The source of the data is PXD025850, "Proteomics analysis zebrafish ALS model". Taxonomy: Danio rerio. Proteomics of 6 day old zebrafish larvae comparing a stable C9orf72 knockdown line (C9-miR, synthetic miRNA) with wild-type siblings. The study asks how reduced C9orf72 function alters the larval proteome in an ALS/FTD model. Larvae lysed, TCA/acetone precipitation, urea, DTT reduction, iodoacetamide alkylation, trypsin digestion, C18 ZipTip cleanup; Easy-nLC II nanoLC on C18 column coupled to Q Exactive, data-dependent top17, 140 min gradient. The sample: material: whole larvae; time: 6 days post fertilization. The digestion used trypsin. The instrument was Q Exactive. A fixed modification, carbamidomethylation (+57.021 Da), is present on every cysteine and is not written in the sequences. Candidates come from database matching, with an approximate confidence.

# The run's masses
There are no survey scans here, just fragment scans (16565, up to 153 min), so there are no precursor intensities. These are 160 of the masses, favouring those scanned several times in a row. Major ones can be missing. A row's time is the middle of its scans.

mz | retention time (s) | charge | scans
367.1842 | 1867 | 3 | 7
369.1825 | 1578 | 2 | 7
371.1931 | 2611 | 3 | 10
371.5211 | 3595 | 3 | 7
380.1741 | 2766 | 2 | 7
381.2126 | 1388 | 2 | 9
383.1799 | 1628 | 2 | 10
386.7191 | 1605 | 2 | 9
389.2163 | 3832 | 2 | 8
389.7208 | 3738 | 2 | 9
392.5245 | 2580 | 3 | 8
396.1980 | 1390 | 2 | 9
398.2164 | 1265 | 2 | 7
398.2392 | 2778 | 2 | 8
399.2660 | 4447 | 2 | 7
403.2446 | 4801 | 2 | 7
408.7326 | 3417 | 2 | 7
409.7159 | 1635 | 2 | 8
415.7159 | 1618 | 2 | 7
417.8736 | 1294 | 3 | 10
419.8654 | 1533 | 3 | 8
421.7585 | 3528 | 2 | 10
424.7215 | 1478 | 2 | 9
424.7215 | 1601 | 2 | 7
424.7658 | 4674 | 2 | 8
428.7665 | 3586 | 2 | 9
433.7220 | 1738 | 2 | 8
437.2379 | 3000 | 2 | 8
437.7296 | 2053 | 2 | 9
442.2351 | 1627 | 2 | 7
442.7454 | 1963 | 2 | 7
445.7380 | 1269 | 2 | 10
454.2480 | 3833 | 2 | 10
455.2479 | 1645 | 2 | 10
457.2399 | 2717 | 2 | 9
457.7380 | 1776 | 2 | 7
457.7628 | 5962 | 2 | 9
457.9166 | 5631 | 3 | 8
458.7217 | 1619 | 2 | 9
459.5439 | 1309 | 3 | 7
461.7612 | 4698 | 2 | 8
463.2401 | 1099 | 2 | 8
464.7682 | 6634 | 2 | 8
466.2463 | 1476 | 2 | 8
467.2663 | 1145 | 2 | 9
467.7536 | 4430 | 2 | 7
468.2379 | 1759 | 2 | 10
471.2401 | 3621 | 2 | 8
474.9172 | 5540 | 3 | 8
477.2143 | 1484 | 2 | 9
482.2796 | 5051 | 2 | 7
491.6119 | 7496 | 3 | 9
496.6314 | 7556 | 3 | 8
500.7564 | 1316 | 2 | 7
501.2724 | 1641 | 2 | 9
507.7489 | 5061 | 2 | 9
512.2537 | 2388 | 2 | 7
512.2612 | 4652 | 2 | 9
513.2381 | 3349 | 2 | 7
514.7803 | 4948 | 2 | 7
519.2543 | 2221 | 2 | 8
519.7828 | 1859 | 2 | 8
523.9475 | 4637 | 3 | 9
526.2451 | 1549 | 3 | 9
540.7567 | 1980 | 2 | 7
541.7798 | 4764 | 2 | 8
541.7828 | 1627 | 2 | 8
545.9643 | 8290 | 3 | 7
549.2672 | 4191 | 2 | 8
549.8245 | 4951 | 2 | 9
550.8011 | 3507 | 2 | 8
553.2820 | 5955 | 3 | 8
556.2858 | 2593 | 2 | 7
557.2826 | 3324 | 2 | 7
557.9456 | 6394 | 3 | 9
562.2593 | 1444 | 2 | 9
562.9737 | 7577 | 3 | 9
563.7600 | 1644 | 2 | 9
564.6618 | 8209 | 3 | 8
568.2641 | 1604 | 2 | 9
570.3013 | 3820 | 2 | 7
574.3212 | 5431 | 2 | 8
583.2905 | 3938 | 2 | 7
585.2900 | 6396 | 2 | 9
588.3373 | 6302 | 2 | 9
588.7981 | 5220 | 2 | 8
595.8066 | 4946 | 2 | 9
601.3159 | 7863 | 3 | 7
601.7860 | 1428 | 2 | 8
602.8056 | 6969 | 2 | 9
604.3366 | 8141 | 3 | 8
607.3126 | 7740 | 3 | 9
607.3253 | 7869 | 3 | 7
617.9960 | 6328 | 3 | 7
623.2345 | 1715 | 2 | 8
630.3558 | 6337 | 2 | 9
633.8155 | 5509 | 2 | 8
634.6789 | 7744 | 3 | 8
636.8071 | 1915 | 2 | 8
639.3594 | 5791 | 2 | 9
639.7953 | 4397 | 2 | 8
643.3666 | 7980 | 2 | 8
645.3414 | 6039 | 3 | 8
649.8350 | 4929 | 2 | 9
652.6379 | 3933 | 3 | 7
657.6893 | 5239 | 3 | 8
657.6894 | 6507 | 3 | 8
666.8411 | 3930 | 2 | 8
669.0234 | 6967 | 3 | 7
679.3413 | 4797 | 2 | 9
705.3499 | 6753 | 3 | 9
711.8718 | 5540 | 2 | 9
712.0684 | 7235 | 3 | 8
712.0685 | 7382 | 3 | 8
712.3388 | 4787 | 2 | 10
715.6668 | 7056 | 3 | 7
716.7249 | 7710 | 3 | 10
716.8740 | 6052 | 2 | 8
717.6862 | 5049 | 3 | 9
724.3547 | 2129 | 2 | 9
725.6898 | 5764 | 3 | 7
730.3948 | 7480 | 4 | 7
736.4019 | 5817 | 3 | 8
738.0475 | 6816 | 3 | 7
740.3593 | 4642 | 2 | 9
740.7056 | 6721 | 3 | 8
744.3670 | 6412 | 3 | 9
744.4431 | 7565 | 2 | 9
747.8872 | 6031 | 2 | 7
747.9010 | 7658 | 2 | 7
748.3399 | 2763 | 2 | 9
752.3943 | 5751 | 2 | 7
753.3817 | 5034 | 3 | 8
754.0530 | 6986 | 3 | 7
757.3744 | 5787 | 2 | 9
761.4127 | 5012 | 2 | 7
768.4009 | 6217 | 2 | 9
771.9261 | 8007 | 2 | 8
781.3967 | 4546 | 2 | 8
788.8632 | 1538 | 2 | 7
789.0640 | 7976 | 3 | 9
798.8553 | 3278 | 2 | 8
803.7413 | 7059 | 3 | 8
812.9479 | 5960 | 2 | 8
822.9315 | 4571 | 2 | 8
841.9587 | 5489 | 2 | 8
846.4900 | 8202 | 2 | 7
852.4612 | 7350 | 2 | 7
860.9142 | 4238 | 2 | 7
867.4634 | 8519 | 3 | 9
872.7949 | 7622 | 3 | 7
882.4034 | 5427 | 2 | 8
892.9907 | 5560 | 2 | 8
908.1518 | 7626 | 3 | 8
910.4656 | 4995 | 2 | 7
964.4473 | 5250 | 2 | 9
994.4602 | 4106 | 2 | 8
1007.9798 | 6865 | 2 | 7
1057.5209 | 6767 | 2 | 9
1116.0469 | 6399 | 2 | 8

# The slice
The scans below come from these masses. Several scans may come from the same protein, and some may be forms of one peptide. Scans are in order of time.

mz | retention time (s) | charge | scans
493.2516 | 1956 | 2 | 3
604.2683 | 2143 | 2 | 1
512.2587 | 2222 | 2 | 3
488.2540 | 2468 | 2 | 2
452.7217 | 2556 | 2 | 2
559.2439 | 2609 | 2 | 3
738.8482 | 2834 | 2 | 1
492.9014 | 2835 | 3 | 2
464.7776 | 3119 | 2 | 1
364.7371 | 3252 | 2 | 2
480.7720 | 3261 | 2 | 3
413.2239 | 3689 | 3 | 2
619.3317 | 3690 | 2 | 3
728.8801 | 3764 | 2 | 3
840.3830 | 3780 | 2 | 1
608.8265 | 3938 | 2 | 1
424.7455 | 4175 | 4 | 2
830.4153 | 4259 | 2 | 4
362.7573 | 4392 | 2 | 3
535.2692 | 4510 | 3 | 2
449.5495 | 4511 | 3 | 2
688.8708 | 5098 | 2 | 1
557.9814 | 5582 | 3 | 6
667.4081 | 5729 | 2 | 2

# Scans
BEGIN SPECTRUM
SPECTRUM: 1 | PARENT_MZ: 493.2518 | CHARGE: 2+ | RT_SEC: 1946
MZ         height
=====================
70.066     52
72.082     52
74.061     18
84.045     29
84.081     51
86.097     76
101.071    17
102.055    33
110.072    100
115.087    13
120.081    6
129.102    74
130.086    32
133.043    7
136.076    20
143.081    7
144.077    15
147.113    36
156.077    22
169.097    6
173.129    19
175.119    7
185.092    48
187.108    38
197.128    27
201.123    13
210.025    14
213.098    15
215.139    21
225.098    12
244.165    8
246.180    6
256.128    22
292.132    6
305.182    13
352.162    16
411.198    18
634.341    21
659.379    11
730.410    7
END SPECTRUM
Peptide call: DVHSIEGTK
Posterior probability: 90%
From: Titin isoform X1 (ttn.2, A0AC58GHF7)
Peak assignments:
147.11 y1
305.18 y3
634.34 y6
352.16 b3
129.10 y1-H2O
130.09 y1-NH3
411.20 b8-H2O++
187.11 a2
72.08 immonium V
74.06 immonium T
84.05 immonium E-H2O
84.08 immonium K-NH3
86.10 immonium L/I
102.06 immonium E
110.07 immonium H

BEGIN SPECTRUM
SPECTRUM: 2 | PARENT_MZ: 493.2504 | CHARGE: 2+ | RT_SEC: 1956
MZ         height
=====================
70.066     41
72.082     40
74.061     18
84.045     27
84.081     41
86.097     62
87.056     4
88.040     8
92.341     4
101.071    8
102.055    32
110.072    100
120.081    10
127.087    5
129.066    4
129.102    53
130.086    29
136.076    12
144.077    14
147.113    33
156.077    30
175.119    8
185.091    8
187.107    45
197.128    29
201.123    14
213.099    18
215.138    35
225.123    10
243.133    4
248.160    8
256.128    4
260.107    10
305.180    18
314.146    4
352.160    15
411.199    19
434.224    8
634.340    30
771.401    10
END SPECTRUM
The same precursor as scan 1 and at about the same time. Recurring here: scan 1's b3, y1, y3 and y6.
Peptide call: DVHSIEGTK
Posterior probability: 99%
From: Titin isoform X1 (ttn.2, A0AC58GHF7)
Peak assignments:
147.11 y1
248.16 y2
305.18 y3
434.22 y4
634.34 y6
771.40 y7
352.16 b3
129.10 y1-H2O
130.09 y1-NH3
88.04 a1
187.11 a2
201.12 int. SI
215.14 int. IE-CO
225.12 int. IE-H2O
243.13 int. IE
72.08 immonium V
74.06 immonium T
84.05 immonium E-H2O
84.08 immonium K-NH3
86.10 immonium L/I
102.06 immonium E
110.07 immonium H

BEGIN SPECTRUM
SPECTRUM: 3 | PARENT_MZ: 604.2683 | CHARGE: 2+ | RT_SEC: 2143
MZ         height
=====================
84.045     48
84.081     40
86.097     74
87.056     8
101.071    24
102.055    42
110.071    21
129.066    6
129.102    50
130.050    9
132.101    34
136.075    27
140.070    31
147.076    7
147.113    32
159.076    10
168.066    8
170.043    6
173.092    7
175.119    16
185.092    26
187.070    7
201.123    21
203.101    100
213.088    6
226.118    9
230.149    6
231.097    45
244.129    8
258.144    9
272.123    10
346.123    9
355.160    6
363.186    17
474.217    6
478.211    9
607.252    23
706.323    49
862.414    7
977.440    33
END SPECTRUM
Peptide call: TEDGVVEDSEK
Posterior probability: 99%
From: THO complex subunit 2 (thoc2, F1QXF4)
Peak assignments:
147.11 y1
363.19 y3
478.21 y4
607.25 y5
706.32 y6
862.41 y8
977.44 y9
231.10 b2
346.12 b3
129.10 y1-H2O
258.14 y2-H2O
213.09 b2-H2O
203.10 a2
272.12 int. DGV
84.05 immonium E-H2O
84.08 immonium K-NH3
102.06 immonium E

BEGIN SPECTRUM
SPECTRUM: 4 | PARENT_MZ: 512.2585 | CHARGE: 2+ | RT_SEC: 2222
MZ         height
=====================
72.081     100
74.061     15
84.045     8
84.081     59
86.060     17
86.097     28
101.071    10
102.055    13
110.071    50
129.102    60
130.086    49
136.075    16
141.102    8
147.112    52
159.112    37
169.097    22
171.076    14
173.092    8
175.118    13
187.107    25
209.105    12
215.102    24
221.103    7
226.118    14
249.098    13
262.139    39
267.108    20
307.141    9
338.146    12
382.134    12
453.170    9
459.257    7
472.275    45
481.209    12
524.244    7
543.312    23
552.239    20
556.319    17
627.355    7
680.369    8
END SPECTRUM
Peptide call: VDEHAPLDK
Posterior probability: 99%
From: S-(hydroxymethyl)glutathione dehydrogenase (adh5, Q6NXA6)
Peak assignments:
147.11 y1
262.14 y2
472.28 y4
543.31 y5
680.37 y6
215.10 b2
552.24 b5
129.10 y1-H2O
130.09 y1-NH3
187.11 a2
524.24 a5
141.10 int. AP-CO
169.10 int. AP
209.11 int. HA
249.10 int. EH-H2O
267.11 int. EH
338.15 int. EHA
382.13 int. DEH
453.17 int. DEHA
72.08 immonium V
84.05 immonium E-H2O
84.08 immonium K-NH3
86.10 immonium L/I
102.06 immonium E
110.07 immonium H

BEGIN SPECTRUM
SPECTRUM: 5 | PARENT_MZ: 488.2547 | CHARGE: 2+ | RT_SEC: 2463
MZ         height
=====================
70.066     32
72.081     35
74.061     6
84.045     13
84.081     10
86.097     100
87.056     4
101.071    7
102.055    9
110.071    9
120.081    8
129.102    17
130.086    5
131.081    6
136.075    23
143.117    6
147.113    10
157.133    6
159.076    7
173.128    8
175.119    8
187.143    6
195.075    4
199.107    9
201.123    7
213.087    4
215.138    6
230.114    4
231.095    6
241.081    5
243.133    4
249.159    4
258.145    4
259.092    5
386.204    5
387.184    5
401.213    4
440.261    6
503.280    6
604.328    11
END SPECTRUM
Peptide call: EEITVQEK
Posterior probability: 98%
From: Titin isoform X1 (ttn.2, A0AC58GHF7)
Peak assignments:
147.11 y1
503.28 y4
604.33 y5
259.09 b2
129.10 y1-H2O
130.09 y1-NH3
258.15 y2-H2O
386.20 y3-H2O
387.18 y3-NH3
241.08 b2-H2O
102.06 a1
231.10 a2
173.13 int. TV-CO
187.14 int. IT-CO
201.12 int. TV
215.14 int. IT
243.13 int. EI
72.08 immonium V
74.06 immonium T
84.05 immonium E-H2O
84.08 immonium K-NH3
86.10 immonium L/I
101.07 immonium Q

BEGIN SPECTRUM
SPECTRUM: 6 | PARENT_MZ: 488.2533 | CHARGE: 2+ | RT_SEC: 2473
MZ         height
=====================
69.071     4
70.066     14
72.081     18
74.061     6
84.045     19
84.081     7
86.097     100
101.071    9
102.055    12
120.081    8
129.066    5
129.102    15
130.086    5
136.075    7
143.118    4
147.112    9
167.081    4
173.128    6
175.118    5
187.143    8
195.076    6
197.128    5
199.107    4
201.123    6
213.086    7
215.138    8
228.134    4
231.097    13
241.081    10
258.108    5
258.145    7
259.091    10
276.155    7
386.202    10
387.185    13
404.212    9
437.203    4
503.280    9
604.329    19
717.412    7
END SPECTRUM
Same precursor as scan 5 and at about the same time. The peaks in common include that scan's b2, y1, y4 and y5.
Peptide call: EEITVQEK
Posterior probability: 99%
From: Titin isoform X1 (ttn.2, A0AC58GHF7)
Peak assignments:
147.11 y1
276.16 y2
404.21 y3
503.28 y4
604.33 y5
717.41 y6
259.09 b2
129.10 y1-H2O
130.09 y1-NH3
258.15 y2-H2O
386.20 y3-H2O
387.19 y3-NH3
241.08 b2-H2O
102.06 a1
231.10 a2
173.13 int. TV-CO
187.14 int. IT-CO
197.13 int. IT-H2O
201.12 int. TV
215.14 int. IT
228.13 int. VQ
258.11 int. QE
72.08 immonium V
74.06 immonium T
84.05 immonium E-H2O
84.08 immonium K-NH3
86.10 immonium L/I
101.07 immonium Q

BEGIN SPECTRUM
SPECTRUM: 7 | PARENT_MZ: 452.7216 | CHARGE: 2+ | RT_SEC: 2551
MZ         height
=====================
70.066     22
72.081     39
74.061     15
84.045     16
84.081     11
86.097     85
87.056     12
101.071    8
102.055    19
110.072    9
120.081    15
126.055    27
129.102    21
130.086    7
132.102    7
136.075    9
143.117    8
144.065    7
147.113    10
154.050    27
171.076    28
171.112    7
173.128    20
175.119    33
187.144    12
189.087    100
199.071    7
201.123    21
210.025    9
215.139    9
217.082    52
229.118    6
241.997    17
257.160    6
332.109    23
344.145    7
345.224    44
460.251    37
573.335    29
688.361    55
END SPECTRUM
Peptide call: SEDIDAVR
Posterior probability: 99%
From: Titin isoform X1 (ttn.2, A0AC58GHF7)
Peak assignments:
175.12 y1
345.22 y3
460.25 y4
573.34 y5
688.36 y6
217.08 b2
332.11 b3
257.16 y2-NH3
199.07 b2-H2O
189.09 a2
143.12 int. AV-CO
171.11 int. AV
201.12 int. DI-CO
229.12 int. DI
344.15 int. DID
72.08 immonium V
84.05 immonium E-H2O
86.10 immonium L/I
102.06 immonium E

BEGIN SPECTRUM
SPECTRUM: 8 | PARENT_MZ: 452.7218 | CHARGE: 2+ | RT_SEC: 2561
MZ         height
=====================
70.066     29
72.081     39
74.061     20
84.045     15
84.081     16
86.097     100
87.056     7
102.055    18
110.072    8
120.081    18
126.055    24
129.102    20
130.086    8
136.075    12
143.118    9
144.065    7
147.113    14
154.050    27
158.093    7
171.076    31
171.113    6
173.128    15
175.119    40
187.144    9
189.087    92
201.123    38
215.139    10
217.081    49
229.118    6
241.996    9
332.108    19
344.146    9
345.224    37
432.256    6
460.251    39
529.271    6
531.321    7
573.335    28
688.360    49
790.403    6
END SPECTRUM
The same precursor as scan 7 and at about the same time. Shared peaks include scan 7's b2, b3, y1, y3, y4, y5 and y6.
Peptide call: SEDIDAVR
Posterior probability: 99%
From: Titin isoform X1 (ttn.2, A0AC58GHF7)
Peak assignments:
175.12 y1
345.22 y3
460.25 y4
573.34 y5
688.36 y6
217.08 b2
332.11 b3
158.09 y1-NH3
189.09 a2
143.12 int. AV-CO
171.11 int. AV
201.12 int. DI-CO
229.12 int. DI
344.15 int. DID
72.08 immonium V
84.05 immonium E-H2O
86.10 immonium L/I
102.06 immonium E

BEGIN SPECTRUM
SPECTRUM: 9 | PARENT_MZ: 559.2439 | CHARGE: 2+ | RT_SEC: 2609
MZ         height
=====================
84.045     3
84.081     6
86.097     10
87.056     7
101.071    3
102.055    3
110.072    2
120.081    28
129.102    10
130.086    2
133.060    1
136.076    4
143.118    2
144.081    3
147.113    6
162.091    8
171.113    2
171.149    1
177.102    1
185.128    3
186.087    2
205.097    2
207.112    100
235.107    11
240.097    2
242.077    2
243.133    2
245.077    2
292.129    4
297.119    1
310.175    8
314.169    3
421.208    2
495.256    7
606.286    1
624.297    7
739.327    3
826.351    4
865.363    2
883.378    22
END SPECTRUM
Peptide call: SFGSDEGQYK
Posterior probability: 99%
From: Titin isoform X1 (ttn.2, A0AC58GHF7)
Peak assignments:
147.11 y1
310.18 y2
495.26 y4
624.30 y5
739.33 y6
826.35 y7
883.38 y8
235.11 b2
292.13 b3
129.10 y1-H2O
130.09 y1-NH3
421.21 y3-NH3
606.29 y5-H2O
865.36 y8-H2O
207.11 a2
177.10 int. FG-CO
186.09 int. GQ
205.10 int. FG
245.08 int. DE
84.05 immonium E-H2O
84.08 immonium K-NH3
101.07 immonium Q
102.06 immonium E
120.08 immonium F
136.08 immonium Y

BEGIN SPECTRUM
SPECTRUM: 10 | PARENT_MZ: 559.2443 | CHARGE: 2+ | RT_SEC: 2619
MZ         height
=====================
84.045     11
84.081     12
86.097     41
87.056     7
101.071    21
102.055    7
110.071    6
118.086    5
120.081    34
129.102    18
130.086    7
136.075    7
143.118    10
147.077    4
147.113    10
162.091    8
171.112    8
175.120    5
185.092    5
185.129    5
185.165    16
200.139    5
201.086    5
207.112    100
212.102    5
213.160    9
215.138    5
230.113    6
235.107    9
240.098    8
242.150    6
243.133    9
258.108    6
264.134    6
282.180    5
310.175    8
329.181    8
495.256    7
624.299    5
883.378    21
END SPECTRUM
The same precursor as scan 9 and at about the same time. Recurring here: that scan's b2, y1, y2, y4, y5 and y8.
Peptide call: SFGSDEGQYK
Posterior probability: 99%
From: Titin isoform X1 (ttn.2, A0AC58GHF7)
Peak assignments:
147.11 y1
310.18 y2
495.26 y4
624.30 y5
883.38 y8
235.11 b2
129.10 y1-H2O
130.09 y1-NH3
207.11 a2
264.13 a3
84.05 immonium E-H2O
84.08 immonium K-NH3
101.07 immonium Q
102.06 immonium E
120.08 immonium F
136.08 immonium Y

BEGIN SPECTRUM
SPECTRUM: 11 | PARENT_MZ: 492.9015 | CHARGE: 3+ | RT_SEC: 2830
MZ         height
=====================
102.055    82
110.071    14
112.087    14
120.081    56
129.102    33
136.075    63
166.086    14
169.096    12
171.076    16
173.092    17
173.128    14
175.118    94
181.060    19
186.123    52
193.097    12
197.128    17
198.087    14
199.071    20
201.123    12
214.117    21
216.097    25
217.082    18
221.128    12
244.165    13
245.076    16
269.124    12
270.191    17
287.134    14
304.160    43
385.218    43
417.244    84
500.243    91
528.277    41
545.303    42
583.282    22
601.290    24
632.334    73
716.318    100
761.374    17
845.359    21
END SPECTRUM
Peptide call: RLDDTDESQLER
Posterior probability: 99%
From: Titin isoform X1 (ttn.2, A0AC58GHF7)
Peak assignments:
175.12 y1
304.16 y2
417.24 y3
545.30 y4
632.33 y5
761.37 y6
270.19 b2
385.22 b3
500.24 b4
601.29 b5
716.32 b6
845.36 b7
287.13 y2-NH3
528.28 y4-NH3
583.28 b5-H2O
198.09 int. SQ-H2O
199.07 int. DT-H2O
216.10 int. SQ
217.08 int. DT
245.08 int. DE
102.06 immonium E
112.09 immonium R-NH3

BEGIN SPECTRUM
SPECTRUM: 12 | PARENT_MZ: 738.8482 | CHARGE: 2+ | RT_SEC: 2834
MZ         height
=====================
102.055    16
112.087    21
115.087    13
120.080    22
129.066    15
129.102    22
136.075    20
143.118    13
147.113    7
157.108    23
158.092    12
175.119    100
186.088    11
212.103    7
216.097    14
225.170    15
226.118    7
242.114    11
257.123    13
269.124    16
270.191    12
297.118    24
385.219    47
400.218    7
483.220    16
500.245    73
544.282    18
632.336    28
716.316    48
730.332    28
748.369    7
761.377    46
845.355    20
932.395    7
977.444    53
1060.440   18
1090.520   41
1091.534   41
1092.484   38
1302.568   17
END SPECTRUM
Same neutral mass as scan 11, at another charge and at about the same time. Recurring here: scan 11's b2, b3, b4, b6, b7, y1, y5 and y6.
Peptide call: RLDDTDESQLER
Posterior probability: 99%
From: Titin isoform X1 (ttn.2, A0AC58GHF7)
Peak assignments:
175.12 y1
632.34 y5
761.38 y6
977.44 y8
1092.48 y9
270.19 b2
385.22 b3
500.25 b4
716.32 b6
845.36 b7
932.40 b8
1060.44 b9
1302.57 b11
157.11 y1-H2O
158.09 y1-NH3
400.22 y3-NH3
483.22 b4-NH3
730.33 p-NH3++
216.10 int. SQ
102.06 immonium E
112.09 immonium R-NH3

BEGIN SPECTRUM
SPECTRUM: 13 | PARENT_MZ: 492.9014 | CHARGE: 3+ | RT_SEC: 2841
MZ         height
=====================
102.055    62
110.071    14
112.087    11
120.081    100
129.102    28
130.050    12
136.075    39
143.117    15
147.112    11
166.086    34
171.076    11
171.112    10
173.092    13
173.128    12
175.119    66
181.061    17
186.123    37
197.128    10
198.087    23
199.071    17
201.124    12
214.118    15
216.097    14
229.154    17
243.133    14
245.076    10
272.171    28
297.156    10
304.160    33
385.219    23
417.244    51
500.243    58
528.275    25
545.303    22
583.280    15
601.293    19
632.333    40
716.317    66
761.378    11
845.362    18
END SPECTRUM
The same precursor as scan 11 and at about the same time. The peaks in common include scan 11's b6, b7, y1, y2, y3, y4, y5 and y6.
Peptide call: RLDDTDESQLER
Posterior probability: 99%
From: Titin isoform X1 (ttn.2, A0AC58GHF7)
Peak assignments:
175.12 y1
304.16 y2
417.24 y3
545.30 y4
632.33 y5
761.38 y6
385.22 b3
500.24 b4
601.29 b5
716.32 b6
845.36 b7
528.28 y4-NH3
583.28 b5-H2O
198.09 int. SQ-H2O
216.10 int. SQ
243.13 int. LE
245.08 int. DE
102.06 immonium E
112.09 immonium R-NH3

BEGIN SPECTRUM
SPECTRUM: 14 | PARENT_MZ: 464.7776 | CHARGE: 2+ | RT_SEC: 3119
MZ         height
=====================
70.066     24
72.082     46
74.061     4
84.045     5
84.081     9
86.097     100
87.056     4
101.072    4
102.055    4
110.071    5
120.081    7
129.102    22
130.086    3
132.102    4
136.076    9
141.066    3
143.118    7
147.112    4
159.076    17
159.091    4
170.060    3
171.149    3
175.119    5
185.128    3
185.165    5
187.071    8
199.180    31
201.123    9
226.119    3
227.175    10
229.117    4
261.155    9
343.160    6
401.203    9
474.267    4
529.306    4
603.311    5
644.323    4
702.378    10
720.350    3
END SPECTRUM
Peptide call: LLVENVNK
Posterior probability: 99%
From: Titin isoform X1 (ttn.2, A0AC58GHF7)
Peak assignments:
147.11 y1
261.16 y2
474.27 y4
603.31 y5
702.38 y6
227.18 b2
129.10 y1-H2O
130.09 y1-NH3
199.18 a2
201.12 int. VE-CO
229.12 int. VE
343.16 int. VEN
72.08 immonium V
84.05 immonium E-H2O
84.08 immonium K-NH3
86.10 immonium L/I
87.06 immonium N
102.06 immonium E

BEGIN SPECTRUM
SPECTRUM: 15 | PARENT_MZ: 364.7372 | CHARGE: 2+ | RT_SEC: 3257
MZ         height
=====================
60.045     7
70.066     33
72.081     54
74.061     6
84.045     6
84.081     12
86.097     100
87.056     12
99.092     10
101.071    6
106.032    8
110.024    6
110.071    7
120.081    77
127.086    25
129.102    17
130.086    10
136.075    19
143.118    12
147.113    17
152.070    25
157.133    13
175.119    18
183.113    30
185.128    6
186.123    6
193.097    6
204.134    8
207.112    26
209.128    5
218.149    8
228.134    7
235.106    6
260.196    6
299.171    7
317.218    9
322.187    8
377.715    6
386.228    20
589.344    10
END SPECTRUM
Peptide call: LAVQIGK
Posterior probability: 45%
From: Plasma membrane calcium-transporting ATPase 3b isoform X1 (atp2b3b, A0AC58IK22), if the peptide is right
Peak assignments:
147.11 y1
204.13 y2
317.22 y3
185.13 b2
129.10 y1-H2O
130.09 y1-NH3
186.12 y2-H2O
157.13 a2
299.17 int. AVQ
72.08 immonium V
84.05 immonium Q-NH3
84.08 immonium K-NH3
86.10 immonium L/I
101.07 immonium Q

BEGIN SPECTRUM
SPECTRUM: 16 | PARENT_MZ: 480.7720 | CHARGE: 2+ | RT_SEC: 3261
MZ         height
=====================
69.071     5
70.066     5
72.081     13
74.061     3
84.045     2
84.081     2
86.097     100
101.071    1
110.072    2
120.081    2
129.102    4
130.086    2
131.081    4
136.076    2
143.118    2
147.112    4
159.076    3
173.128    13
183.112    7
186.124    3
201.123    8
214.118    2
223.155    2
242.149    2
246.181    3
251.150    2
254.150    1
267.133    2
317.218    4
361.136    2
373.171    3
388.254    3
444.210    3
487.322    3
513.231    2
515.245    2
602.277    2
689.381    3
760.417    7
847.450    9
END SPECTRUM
Peptide call: ISASDVAAVK
Posterior probability: 99%
From: Titin isoform X1 (ttn.2, A0AC58GHF7)
Peak assignments:
147.11 y1
246.18 y2
317.22 y3
388.25 y4
487.32 y5
689.38 y7
760.42 y8
847.45 y9
201.12 b2
129.10 y1-H2O
130.09 y1-NH3
183.11 b2-H2O
254.15 b3-H2O
173.13 a2
131.08 int. SA-CO
159.08 int. SA
242.15 int. VAA
361.14 int. SASD
373.17 int. ASDV
72.08 immonium V
84.08 immonium K-NH3
86.10 immonium L/I

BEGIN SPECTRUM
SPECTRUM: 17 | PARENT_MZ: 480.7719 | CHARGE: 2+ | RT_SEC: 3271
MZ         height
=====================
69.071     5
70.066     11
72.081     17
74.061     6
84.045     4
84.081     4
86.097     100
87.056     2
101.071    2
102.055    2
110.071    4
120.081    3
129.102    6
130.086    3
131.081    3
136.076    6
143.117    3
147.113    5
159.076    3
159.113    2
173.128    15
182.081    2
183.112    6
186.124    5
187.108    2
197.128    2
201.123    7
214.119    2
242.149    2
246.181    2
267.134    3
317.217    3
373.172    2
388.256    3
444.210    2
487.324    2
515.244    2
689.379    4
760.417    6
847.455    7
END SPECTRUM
The same precursor as scan 16 and at about the same time. Shared peaks include scan 16's y1, y2, y3, y4, y5, y7, y8 and y9.
Peptide call: ISASDVAAVK
Posterior probability: 99%
From: Titin isoform X1 (ttn.2, A0AC58GHF7)
Peak assignments:
147.11 y1
246.18 y2
317.22 y3
388.26 y4
487.32 y5
689.38 y7
760.42 y8
847.46 y9
201.12 b2
129.10 y1-H2O
130.09 y1-NH3
183.11 b2-H2O
173.13 a2
131.08 int. SA-CO
159.08 int. SA
242.15 int. VAA
373.17 int. ASDV
72.08 immonium V
84.08 immonium K-NH3
86.10 immonium L/I

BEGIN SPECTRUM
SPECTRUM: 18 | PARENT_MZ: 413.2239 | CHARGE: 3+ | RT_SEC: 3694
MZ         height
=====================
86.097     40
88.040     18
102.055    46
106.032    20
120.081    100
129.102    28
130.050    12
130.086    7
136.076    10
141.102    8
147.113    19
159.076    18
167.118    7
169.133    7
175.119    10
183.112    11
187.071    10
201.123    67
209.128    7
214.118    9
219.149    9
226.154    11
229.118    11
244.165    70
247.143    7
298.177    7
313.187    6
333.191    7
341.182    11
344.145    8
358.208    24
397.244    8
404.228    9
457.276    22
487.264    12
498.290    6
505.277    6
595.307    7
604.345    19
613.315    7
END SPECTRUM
Peptide call: KFGATEFVNPK
Posterior probability: 99%
From: S-(hydroxymethyl)glutathione dehydrogenase (adh5, Q6NXA6)
Peak assignments:
147.11 y1
244.17 y2
358.21 y3
457.28 y4
604.35 y5
333.19 b3
404.23 b4
505.28 b5
129.10 y1-H2O
130.09 y1-NH3
226.15 y2-H2O
341.18 y3-NH3
487.26 b5-H2O
214.12 int. VN
219.15 int. FV-CO
247.14 int. FV
102.06 immonium E
120.08 immonium F

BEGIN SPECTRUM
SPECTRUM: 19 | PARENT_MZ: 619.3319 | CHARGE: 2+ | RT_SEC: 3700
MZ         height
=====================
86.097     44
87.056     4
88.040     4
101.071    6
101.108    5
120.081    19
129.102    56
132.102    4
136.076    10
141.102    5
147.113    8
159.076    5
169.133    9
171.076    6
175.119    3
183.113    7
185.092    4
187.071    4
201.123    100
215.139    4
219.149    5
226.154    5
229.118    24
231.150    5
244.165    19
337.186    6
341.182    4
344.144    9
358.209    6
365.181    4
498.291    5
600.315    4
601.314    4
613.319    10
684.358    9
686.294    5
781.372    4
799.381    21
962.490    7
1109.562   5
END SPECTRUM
The same neutral mass as scan 18, in a different charge state and at about the same time. The peaks in common include that scan's y1, y2 and y3.
Peptide call: KFGATEFVNPK
Posterior probability: 99%
From: S-(hydroxymethyl)glutathione dehydrogenase (adh5, Q6NXA6)
Peak assignments:
147.11 y1
244.17 y2
358.21 y3
962.49 y9
1109.56 y10
129.10 y1-H2O
226.15 y2-H2O
341.18 y3-NH3
101.11 a1
87.06 immonium N
120.08 immonium F

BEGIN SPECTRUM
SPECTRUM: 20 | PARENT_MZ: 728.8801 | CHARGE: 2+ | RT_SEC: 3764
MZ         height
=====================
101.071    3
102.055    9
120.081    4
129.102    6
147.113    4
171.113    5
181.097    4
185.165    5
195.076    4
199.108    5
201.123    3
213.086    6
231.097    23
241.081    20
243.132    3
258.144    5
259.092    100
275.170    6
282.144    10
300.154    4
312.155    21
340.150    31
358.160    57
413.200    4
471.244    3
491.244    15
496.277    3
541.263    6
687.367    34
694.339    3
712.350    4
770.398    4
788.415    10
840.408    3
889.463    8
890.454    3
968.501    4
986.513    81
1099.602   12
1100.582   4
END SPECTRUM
Peptide call: not identified

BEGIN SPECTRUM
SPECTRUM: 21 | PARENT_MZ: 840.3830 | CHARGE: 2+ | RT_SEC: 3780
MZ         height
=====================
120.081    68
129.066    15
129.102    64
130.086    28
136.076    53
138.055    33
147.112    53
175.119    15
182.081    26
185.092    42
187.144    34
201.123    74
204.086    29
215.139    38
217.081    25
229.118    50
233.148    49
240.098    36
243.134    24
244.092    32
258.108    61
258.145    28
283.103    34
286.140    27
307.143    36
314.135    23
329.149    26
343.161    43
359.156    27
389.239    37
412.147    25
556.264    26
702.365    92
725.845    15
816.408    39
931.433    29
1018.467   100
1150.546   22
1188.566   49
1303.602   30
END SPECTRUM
Peptide call: SSTTDGLSDNPTDLEK
Posterior probability: 99%
From: Plasma membrane calcium-transporting ATPase 3b isoform X1 (atp2b3b, A0AC58IK22)
Peak assignments:
147.11 y1
389.24 y3
702.37 y6
816.41 y7
931.43 y8
1018.47 y9
1188.57 y11
1303.60 y12
129.10 y1-H2O
130.09 y1-NH3
258.15 y2-H2O
258.11 b3-H2O
359.16 b4-H2O
286.14 int. DGL
314.14 int. PTD
556.26 int. PTDLE

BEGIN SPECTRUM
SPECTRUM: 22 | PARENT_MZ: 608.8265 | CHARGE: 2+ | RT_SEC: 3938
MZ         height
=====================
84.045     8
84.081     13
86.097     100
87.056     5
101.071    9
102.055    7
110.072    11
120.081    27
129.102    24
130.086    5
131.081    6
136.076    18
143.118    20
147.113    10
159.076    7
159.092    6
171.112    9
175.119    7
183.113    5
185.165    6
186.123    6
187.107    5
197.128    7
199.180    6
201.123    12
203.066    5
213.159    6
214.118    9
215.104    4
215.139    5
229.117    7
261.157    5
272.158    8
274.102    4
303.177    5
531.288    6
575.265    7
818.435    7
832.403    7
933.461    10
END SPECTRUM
Peptide call: GIIDSTVVEQR
Posterior probability: 85%
From: a variant or close relative of Plasma membrane calcium-transporting ATPase 3b isoform X1 (atp2b3b, A0AC58IK22)
Peak assignments:
175.12 y1
303.18 y2
531.29 y4
818.44 y7
933.46 y8
171.11 b2
143.12 a2
84.05 immonium E-H2O
86.10 immonium L/I
101.07 immonium Q
102.06 immonium E

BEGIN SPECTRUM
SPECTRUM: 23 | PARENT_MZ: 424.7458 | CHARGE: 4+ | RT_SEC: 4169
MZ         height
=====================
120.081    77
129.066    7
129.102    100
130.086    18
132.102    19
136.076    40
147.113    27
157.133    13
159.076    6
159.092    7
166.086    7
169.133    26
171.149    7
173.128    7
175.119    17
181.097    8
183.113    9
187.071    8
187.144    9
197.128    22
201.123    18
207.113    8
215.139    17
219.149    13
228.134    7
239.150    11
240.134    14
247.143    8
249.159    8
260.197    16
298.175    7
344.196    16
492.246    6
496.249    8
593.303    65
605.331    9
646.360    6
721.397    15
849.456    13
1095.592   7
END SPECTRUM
Peptide call: LYKPVFVQKPSSFR
Posterior probability: 99%
From: Titin isoform X1 (ttn.2, A0AC58GHF7)
Peak assignments:
175.12 y1
496.25 y4
593.30 y5
721.40 y6
849.46 y7
1095.59 y9
646.36 y11++
249.16 a2
344.20 int. PVF
120.08 immonium F
136.08 immonium Y

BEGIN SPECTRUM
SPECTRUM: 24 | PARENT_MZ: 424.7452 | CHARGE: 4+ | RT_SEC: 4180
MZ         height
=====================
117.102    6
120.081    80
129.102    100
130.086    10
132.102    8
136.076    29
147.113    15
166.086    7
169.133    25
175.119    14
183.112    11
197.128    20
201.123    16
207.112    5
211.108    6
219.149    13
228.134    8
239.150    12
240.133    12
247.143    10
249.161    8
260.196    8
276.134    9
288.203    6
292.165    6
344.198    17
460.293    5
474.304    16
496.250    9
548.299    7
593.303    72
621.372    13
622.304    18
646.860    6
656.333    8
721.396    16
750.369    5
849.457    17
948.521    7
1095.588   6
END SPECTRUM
The same precursor as scan 23 and at about the same time. Recurring here: scan 23's y1, y4, y5, y6, y7 and y9.
Peptide call: LYKPVFVQKPSSFR
Posterior probability: 99%
From: Titin isoform X1 (ttn.2, A0AC58GHF7)
Peak assignments:
175.12 y1
496.25 y4
593.30 y5
721.40 y6
849.46 y7
948.52 y8
1095.59 y9
548.30 y9++
249.16 a2
344.20 int. PVF
120.08 immonium F
136.08 immonium Y

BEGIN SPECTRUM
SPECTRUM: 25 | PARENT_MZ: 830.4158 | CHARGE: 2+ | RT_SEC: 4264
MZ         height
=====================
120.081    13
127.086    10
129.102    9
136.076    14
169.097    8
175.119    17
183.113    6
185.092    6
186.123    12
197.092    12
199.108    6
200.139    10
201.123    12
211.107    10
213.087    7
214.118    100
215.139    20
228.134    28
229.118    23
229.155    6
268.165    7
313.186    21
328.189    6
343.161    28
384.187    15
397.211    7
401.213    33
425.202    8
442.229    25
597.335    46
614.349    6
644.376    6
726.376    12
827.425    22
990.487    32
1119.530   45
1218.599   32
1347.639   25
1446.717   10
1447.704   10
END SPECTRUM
Peptide call: VNVEVEYTEPVPER
Posterior probability: 99%
From: Titin isoform X1 (ttn.2, A0AC58GHF7)
Peak assignments:
175.12 y1
401.21 y3
597.34 y5
726.38 y6
827.43 y7
990.49 y8
1119.53 y9
1218.60 y10
1347.64 y11
1446.72 y12
214.12 b2
313.19 b3
442.23 b4
384.19 y3-NH3
197.09 b2-NH3
425.20 b4-NH3
186.12 a2
201.12 int. VE-CO
211.11 int. VE-H2O
229.12 int. VE
328.19 int. VEV
343.16 int. NVE
136.08 immonium Y

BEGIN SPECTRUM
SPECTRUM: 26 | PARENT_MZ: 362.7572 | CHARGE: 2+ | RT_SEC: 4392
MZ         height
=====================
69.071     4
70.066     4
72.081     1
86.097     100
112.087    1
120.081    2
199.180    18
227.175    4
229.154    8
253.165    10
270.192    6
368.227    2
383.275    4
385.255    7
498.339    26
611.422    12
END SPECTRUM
Peptide call: unidentified

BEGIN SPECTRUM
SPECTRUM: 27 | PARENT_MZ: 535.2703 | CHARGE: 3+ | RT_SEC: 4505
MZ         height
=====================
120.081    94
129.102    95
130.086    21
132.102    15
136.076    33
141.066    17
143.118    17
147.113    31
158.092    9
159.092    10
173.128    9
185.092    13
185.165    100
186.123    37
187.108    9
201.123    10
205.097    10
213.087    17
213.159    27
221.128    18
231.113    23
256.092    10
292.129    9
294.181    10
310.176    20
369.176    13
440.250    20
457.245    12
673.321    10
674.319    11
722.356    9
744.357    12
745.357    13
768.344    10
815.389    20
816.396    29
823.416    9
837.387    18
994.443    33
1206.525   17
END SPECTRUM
Peptide call: VIGKPDPECQWFK
Posterior probability: 99%
From: Titin isoform X1 (ttn.2, A0AC58GHF7)
Peak assignments:
147.11 y1
294.18 y2
768.34 y5
994.44 y7
1206.53 y9
213.16 b2
129.10 y1-H2O
130.09 y1-NH3
744.36 y12-NH3++
185.17 a2
185.09 int. PD-CO
186.12 int. GK
213.09 int. PD
120.08 immonium F
159.09 immonium W

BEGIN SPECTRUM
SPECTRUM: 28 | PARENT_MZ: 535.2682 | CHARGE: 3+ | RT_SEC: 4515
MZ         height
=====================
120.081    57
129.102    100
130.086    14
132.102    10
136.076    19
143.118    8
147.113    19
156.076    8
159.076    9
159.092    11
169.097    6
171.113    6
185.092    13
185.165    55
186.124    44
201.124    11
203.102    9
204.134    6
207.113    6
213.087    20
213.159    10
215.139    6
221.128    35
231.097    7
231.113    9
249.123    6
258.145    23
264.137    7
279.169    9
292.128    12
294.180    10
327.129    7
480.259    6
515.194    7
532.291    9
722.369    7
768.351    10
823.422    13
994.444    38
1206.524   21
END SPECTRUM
The same precursor as scan 27 and at about the same time. Shared peaks include scan 27's b2, y1, y2, y5, y7 and y9.
Peptide call: VIGKPDPECQWFK
Posterior probability: 99%
From: Titin isoform X1 (ttn.2, A0AC58GHF7)
Peak assignments:
147.11 y1
294.18 y2
480.26 y3
768.35 y5
994.44 y7
1206.52 y9
213.16 b2
129.10 y1-H2O
130.09 y1-NH3
185.17 a2
515.19 int. PECQ
120.08 immonium F
159.09 immonium W

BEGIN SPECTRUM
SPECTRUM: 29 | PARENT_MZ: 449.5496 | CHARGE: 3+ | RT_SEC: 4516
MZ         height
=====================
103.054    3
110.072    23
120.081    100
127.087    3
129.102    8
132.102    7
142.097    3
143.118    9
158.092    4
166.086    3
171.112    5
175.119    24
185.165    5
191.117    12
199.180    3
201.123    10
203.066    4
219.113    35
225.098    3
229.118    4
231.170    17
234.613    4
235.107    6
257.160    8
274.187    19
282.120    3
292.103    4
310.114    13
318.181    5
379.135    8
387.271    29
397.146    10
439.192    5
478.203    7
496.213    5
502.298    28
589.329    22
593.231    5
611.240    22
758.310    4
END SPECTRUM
Peptide call: DGHSVDFSDIVR
Posterior probability: 99%
From: Titin isoform X1 (ttn.2, A0AC58GHF7)
Peak assignments:
175.12 y1
274.19 y2
387.27 y3
502.30 y4
589.33 y5
310.11 b3
397.15 b4
496.21 b5
611.24 b6
758.31 b7
158.09 y1-NH3
257.16 y2-NH3
292.10 b3-H2O
379.14 b4-H2O
478.20 b5-H2O
593.23 b6-H2O
282.12 a3
201.12 int. DI-CO
203.07 int. SD
225.10 int. HS
229.12 int. DI
235.11 int. FS
439.19 int. HSVD
110.07 immonium H
120.08 immonium F

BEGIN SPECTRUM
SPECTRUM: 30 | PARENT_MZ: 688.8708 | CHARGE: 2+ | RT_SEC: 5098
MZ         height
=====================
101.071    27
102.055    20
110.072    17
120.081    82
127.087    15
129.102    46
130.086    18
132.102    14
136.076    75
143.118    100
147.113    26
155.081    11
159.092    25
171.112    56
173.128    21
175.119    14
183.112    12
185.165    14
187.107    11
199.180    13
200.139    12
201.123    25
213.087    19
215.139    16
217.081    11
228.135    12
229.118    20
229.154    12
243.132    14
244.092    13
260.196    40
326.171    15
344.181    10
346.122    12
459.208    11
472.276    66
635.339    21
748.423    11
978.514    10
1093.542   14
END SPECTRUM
Peptide call: AVIDTELYPDLK
Posterior probability: 99%
From: Phosphate-regulating neutral endopeptidase PHEX isoform X1 (phex, A0AC58IPQ3)
Peak assignments:
147.11 y1
260.20 y2
472.28 y4
635.34 y5
748.42 y6
978.51 y8
1093.54 y9
171.11 b2
129.10 y1-H2O
130.09 y1-NH3
143.12 a2
201.12 int. ID-CO
213.09 int. PD
215.14 int. EL-CO
217.08 int. DT
229.12 int. ID
243.13 int. EL
326.17 int. PDL
344.18 int. TEL
346.12 int. DTE
459.21 int. IDTE
102.06 immonium E
136.08 immonium Y

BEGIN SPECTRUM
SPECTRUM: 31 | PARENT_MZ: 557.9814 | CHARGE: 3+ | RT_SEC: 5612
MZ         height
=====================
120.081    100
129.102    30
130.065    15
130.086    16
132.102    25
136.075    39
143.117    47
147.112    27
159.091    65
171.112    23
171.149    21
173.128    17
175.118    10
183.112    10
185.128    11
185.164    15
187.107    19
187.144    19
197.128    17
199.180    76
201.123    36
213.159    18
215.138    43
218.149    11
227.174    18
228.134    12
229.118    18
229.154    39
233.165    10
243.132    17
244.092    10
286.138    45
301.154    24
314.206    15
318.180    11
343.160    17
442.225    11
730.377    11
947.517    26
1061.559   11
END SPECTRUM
Peptide call: IIGIDVNPDKFEIAK
Posterior probability: 90%
From: S-(hydroxymethyl)glutathione dehydrogenase (adh5, Q6NXA6)
Peak assignments:
147.11 y1
218.15 y2
947.52 y8
1061.56 y9
227.17 b2
129.10 y1-H2O
130.09 y1-NH3
201.12 y2-NH3
314.21 y3-NH3
199.18 a2
286.14 int. GID
442.23 int. IDVN
730.38 int. PDKFEI
120.08 immonium F

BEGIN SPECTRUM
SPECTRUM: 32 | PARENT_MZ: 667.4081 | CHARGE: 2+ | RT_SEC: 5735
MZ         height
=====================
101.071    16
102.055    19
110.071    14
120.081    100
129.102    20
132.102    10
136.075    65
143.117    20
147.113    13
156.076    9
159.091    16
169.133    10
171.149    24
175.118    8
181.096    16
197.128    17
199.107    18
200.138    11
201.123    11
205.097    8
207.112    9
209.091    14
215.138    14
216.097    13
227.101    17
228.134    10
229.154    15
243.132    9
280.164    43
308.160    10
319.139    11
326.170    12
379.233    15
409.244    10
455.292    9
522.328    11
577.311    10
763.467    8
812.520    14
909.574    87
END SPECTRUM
Peptide call: EPVVPPTLIAGLK
Posterior probability: 90%
From: Titin isoform X1 (ttn.2, A0AC58GHF7)
Peak assignments:
147.11 y1
812.52 y8
909.57 y9
455.29 y9++
227.10 b2
326.17 b3
129.10 y1-H2O
209.09 b2-H2O
308.16 b3-H2O
102.06 a1
199.11 a2
409.24 int. PPTL
522.33 int. PPTLI

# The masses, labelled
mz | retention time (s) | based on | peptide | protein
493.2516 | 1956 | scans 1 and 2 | DVHSIEGTK | ttn.2
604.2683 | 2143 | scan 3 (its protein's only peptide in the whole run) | TEDGVVEDSEK | thoc2 (rests on one peptide)
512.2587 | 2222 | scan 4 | VDEHAPLDK | adh5
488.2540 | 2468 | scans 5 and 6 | EEITVQEK | ttn.2
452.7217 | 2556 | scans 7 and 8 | SEDIDAVR | ttn.2
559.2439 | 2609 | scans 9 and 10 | SFGSDEGQYK | ttn.2
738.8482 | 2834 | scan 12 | RLDDTDESQLER | ttn.2
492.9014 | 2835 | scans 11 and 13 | RLDDTDESQLER | ttn.2
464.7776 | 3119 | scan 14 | LLVENVNK | ttn.2
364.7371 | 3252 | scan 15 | LAVQIGK (only a guess) | atp2b3b, if the peptide is right
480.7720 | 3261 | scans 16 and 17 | ISASDVAAVK | ttn.2
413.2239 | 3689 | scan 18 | KFGATEFVNPK | adh5
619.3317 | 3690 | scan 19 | KFGATEFVNPK | adh5
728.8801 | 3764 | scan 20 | unknown | -
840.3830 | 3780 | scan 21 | SSTTDGLSDNPTDLEK | atp2b3b
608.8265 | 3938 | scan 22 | GIIDSTVVEQR | a variant or close relative of atp2b3b
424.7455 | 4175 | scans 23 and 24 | LYKPVFVQKPSSFR | ttn.2
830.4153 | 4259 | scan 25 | VNVEVEYTEPVPER | ttn.2
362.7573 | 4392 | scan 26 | unknown | -
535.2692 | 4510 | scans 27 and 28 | VIGKPDPECQWFK | ttn.2
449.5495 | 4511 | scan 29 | DGHSVDFSDIVR | ttn.2
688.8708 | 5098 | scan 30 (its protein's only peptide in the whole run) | AVIDTELYPDLK | phex (rests on one peptide)
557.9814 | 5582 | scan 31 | IIGIDVNPDKFEIAK | adh5
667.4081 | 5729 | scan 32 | EPVVPPTLIAGLK | ttn.2

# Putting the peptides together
- Scans 1, 2, 5, 6, 7, 8, 9, 10, 11, 12, 13, 14, 16, 17, 23, 24, 25, 27, 28, 29 and 32: 12 peptides of Titin isoform X1 (ttn.2, A0AC58GHF7). These scans cover residues 674-686, 778-785, 1151-1176, 1354-1367, 1811-1823, 2122-2129, 2163-2171, 2178-2187, 2217-2226 and 2365-2384 of its 31820 residues.
- Scans 4, 18, 19 and 31: 3 peptides of S-(hydroxymethyl)glutathione dehydrogenase (adh5, Q6NXA6). These scans cover residues 162-170 and 221-246 of its 376 residues.
- Scans 21 and 22: 2 peptides of Plasma membrane calcium-transporting ATPase 3b isoform X1 (atp2b3b, A0AC58IK22) or of its close relatives. Scan 15 may belong here too.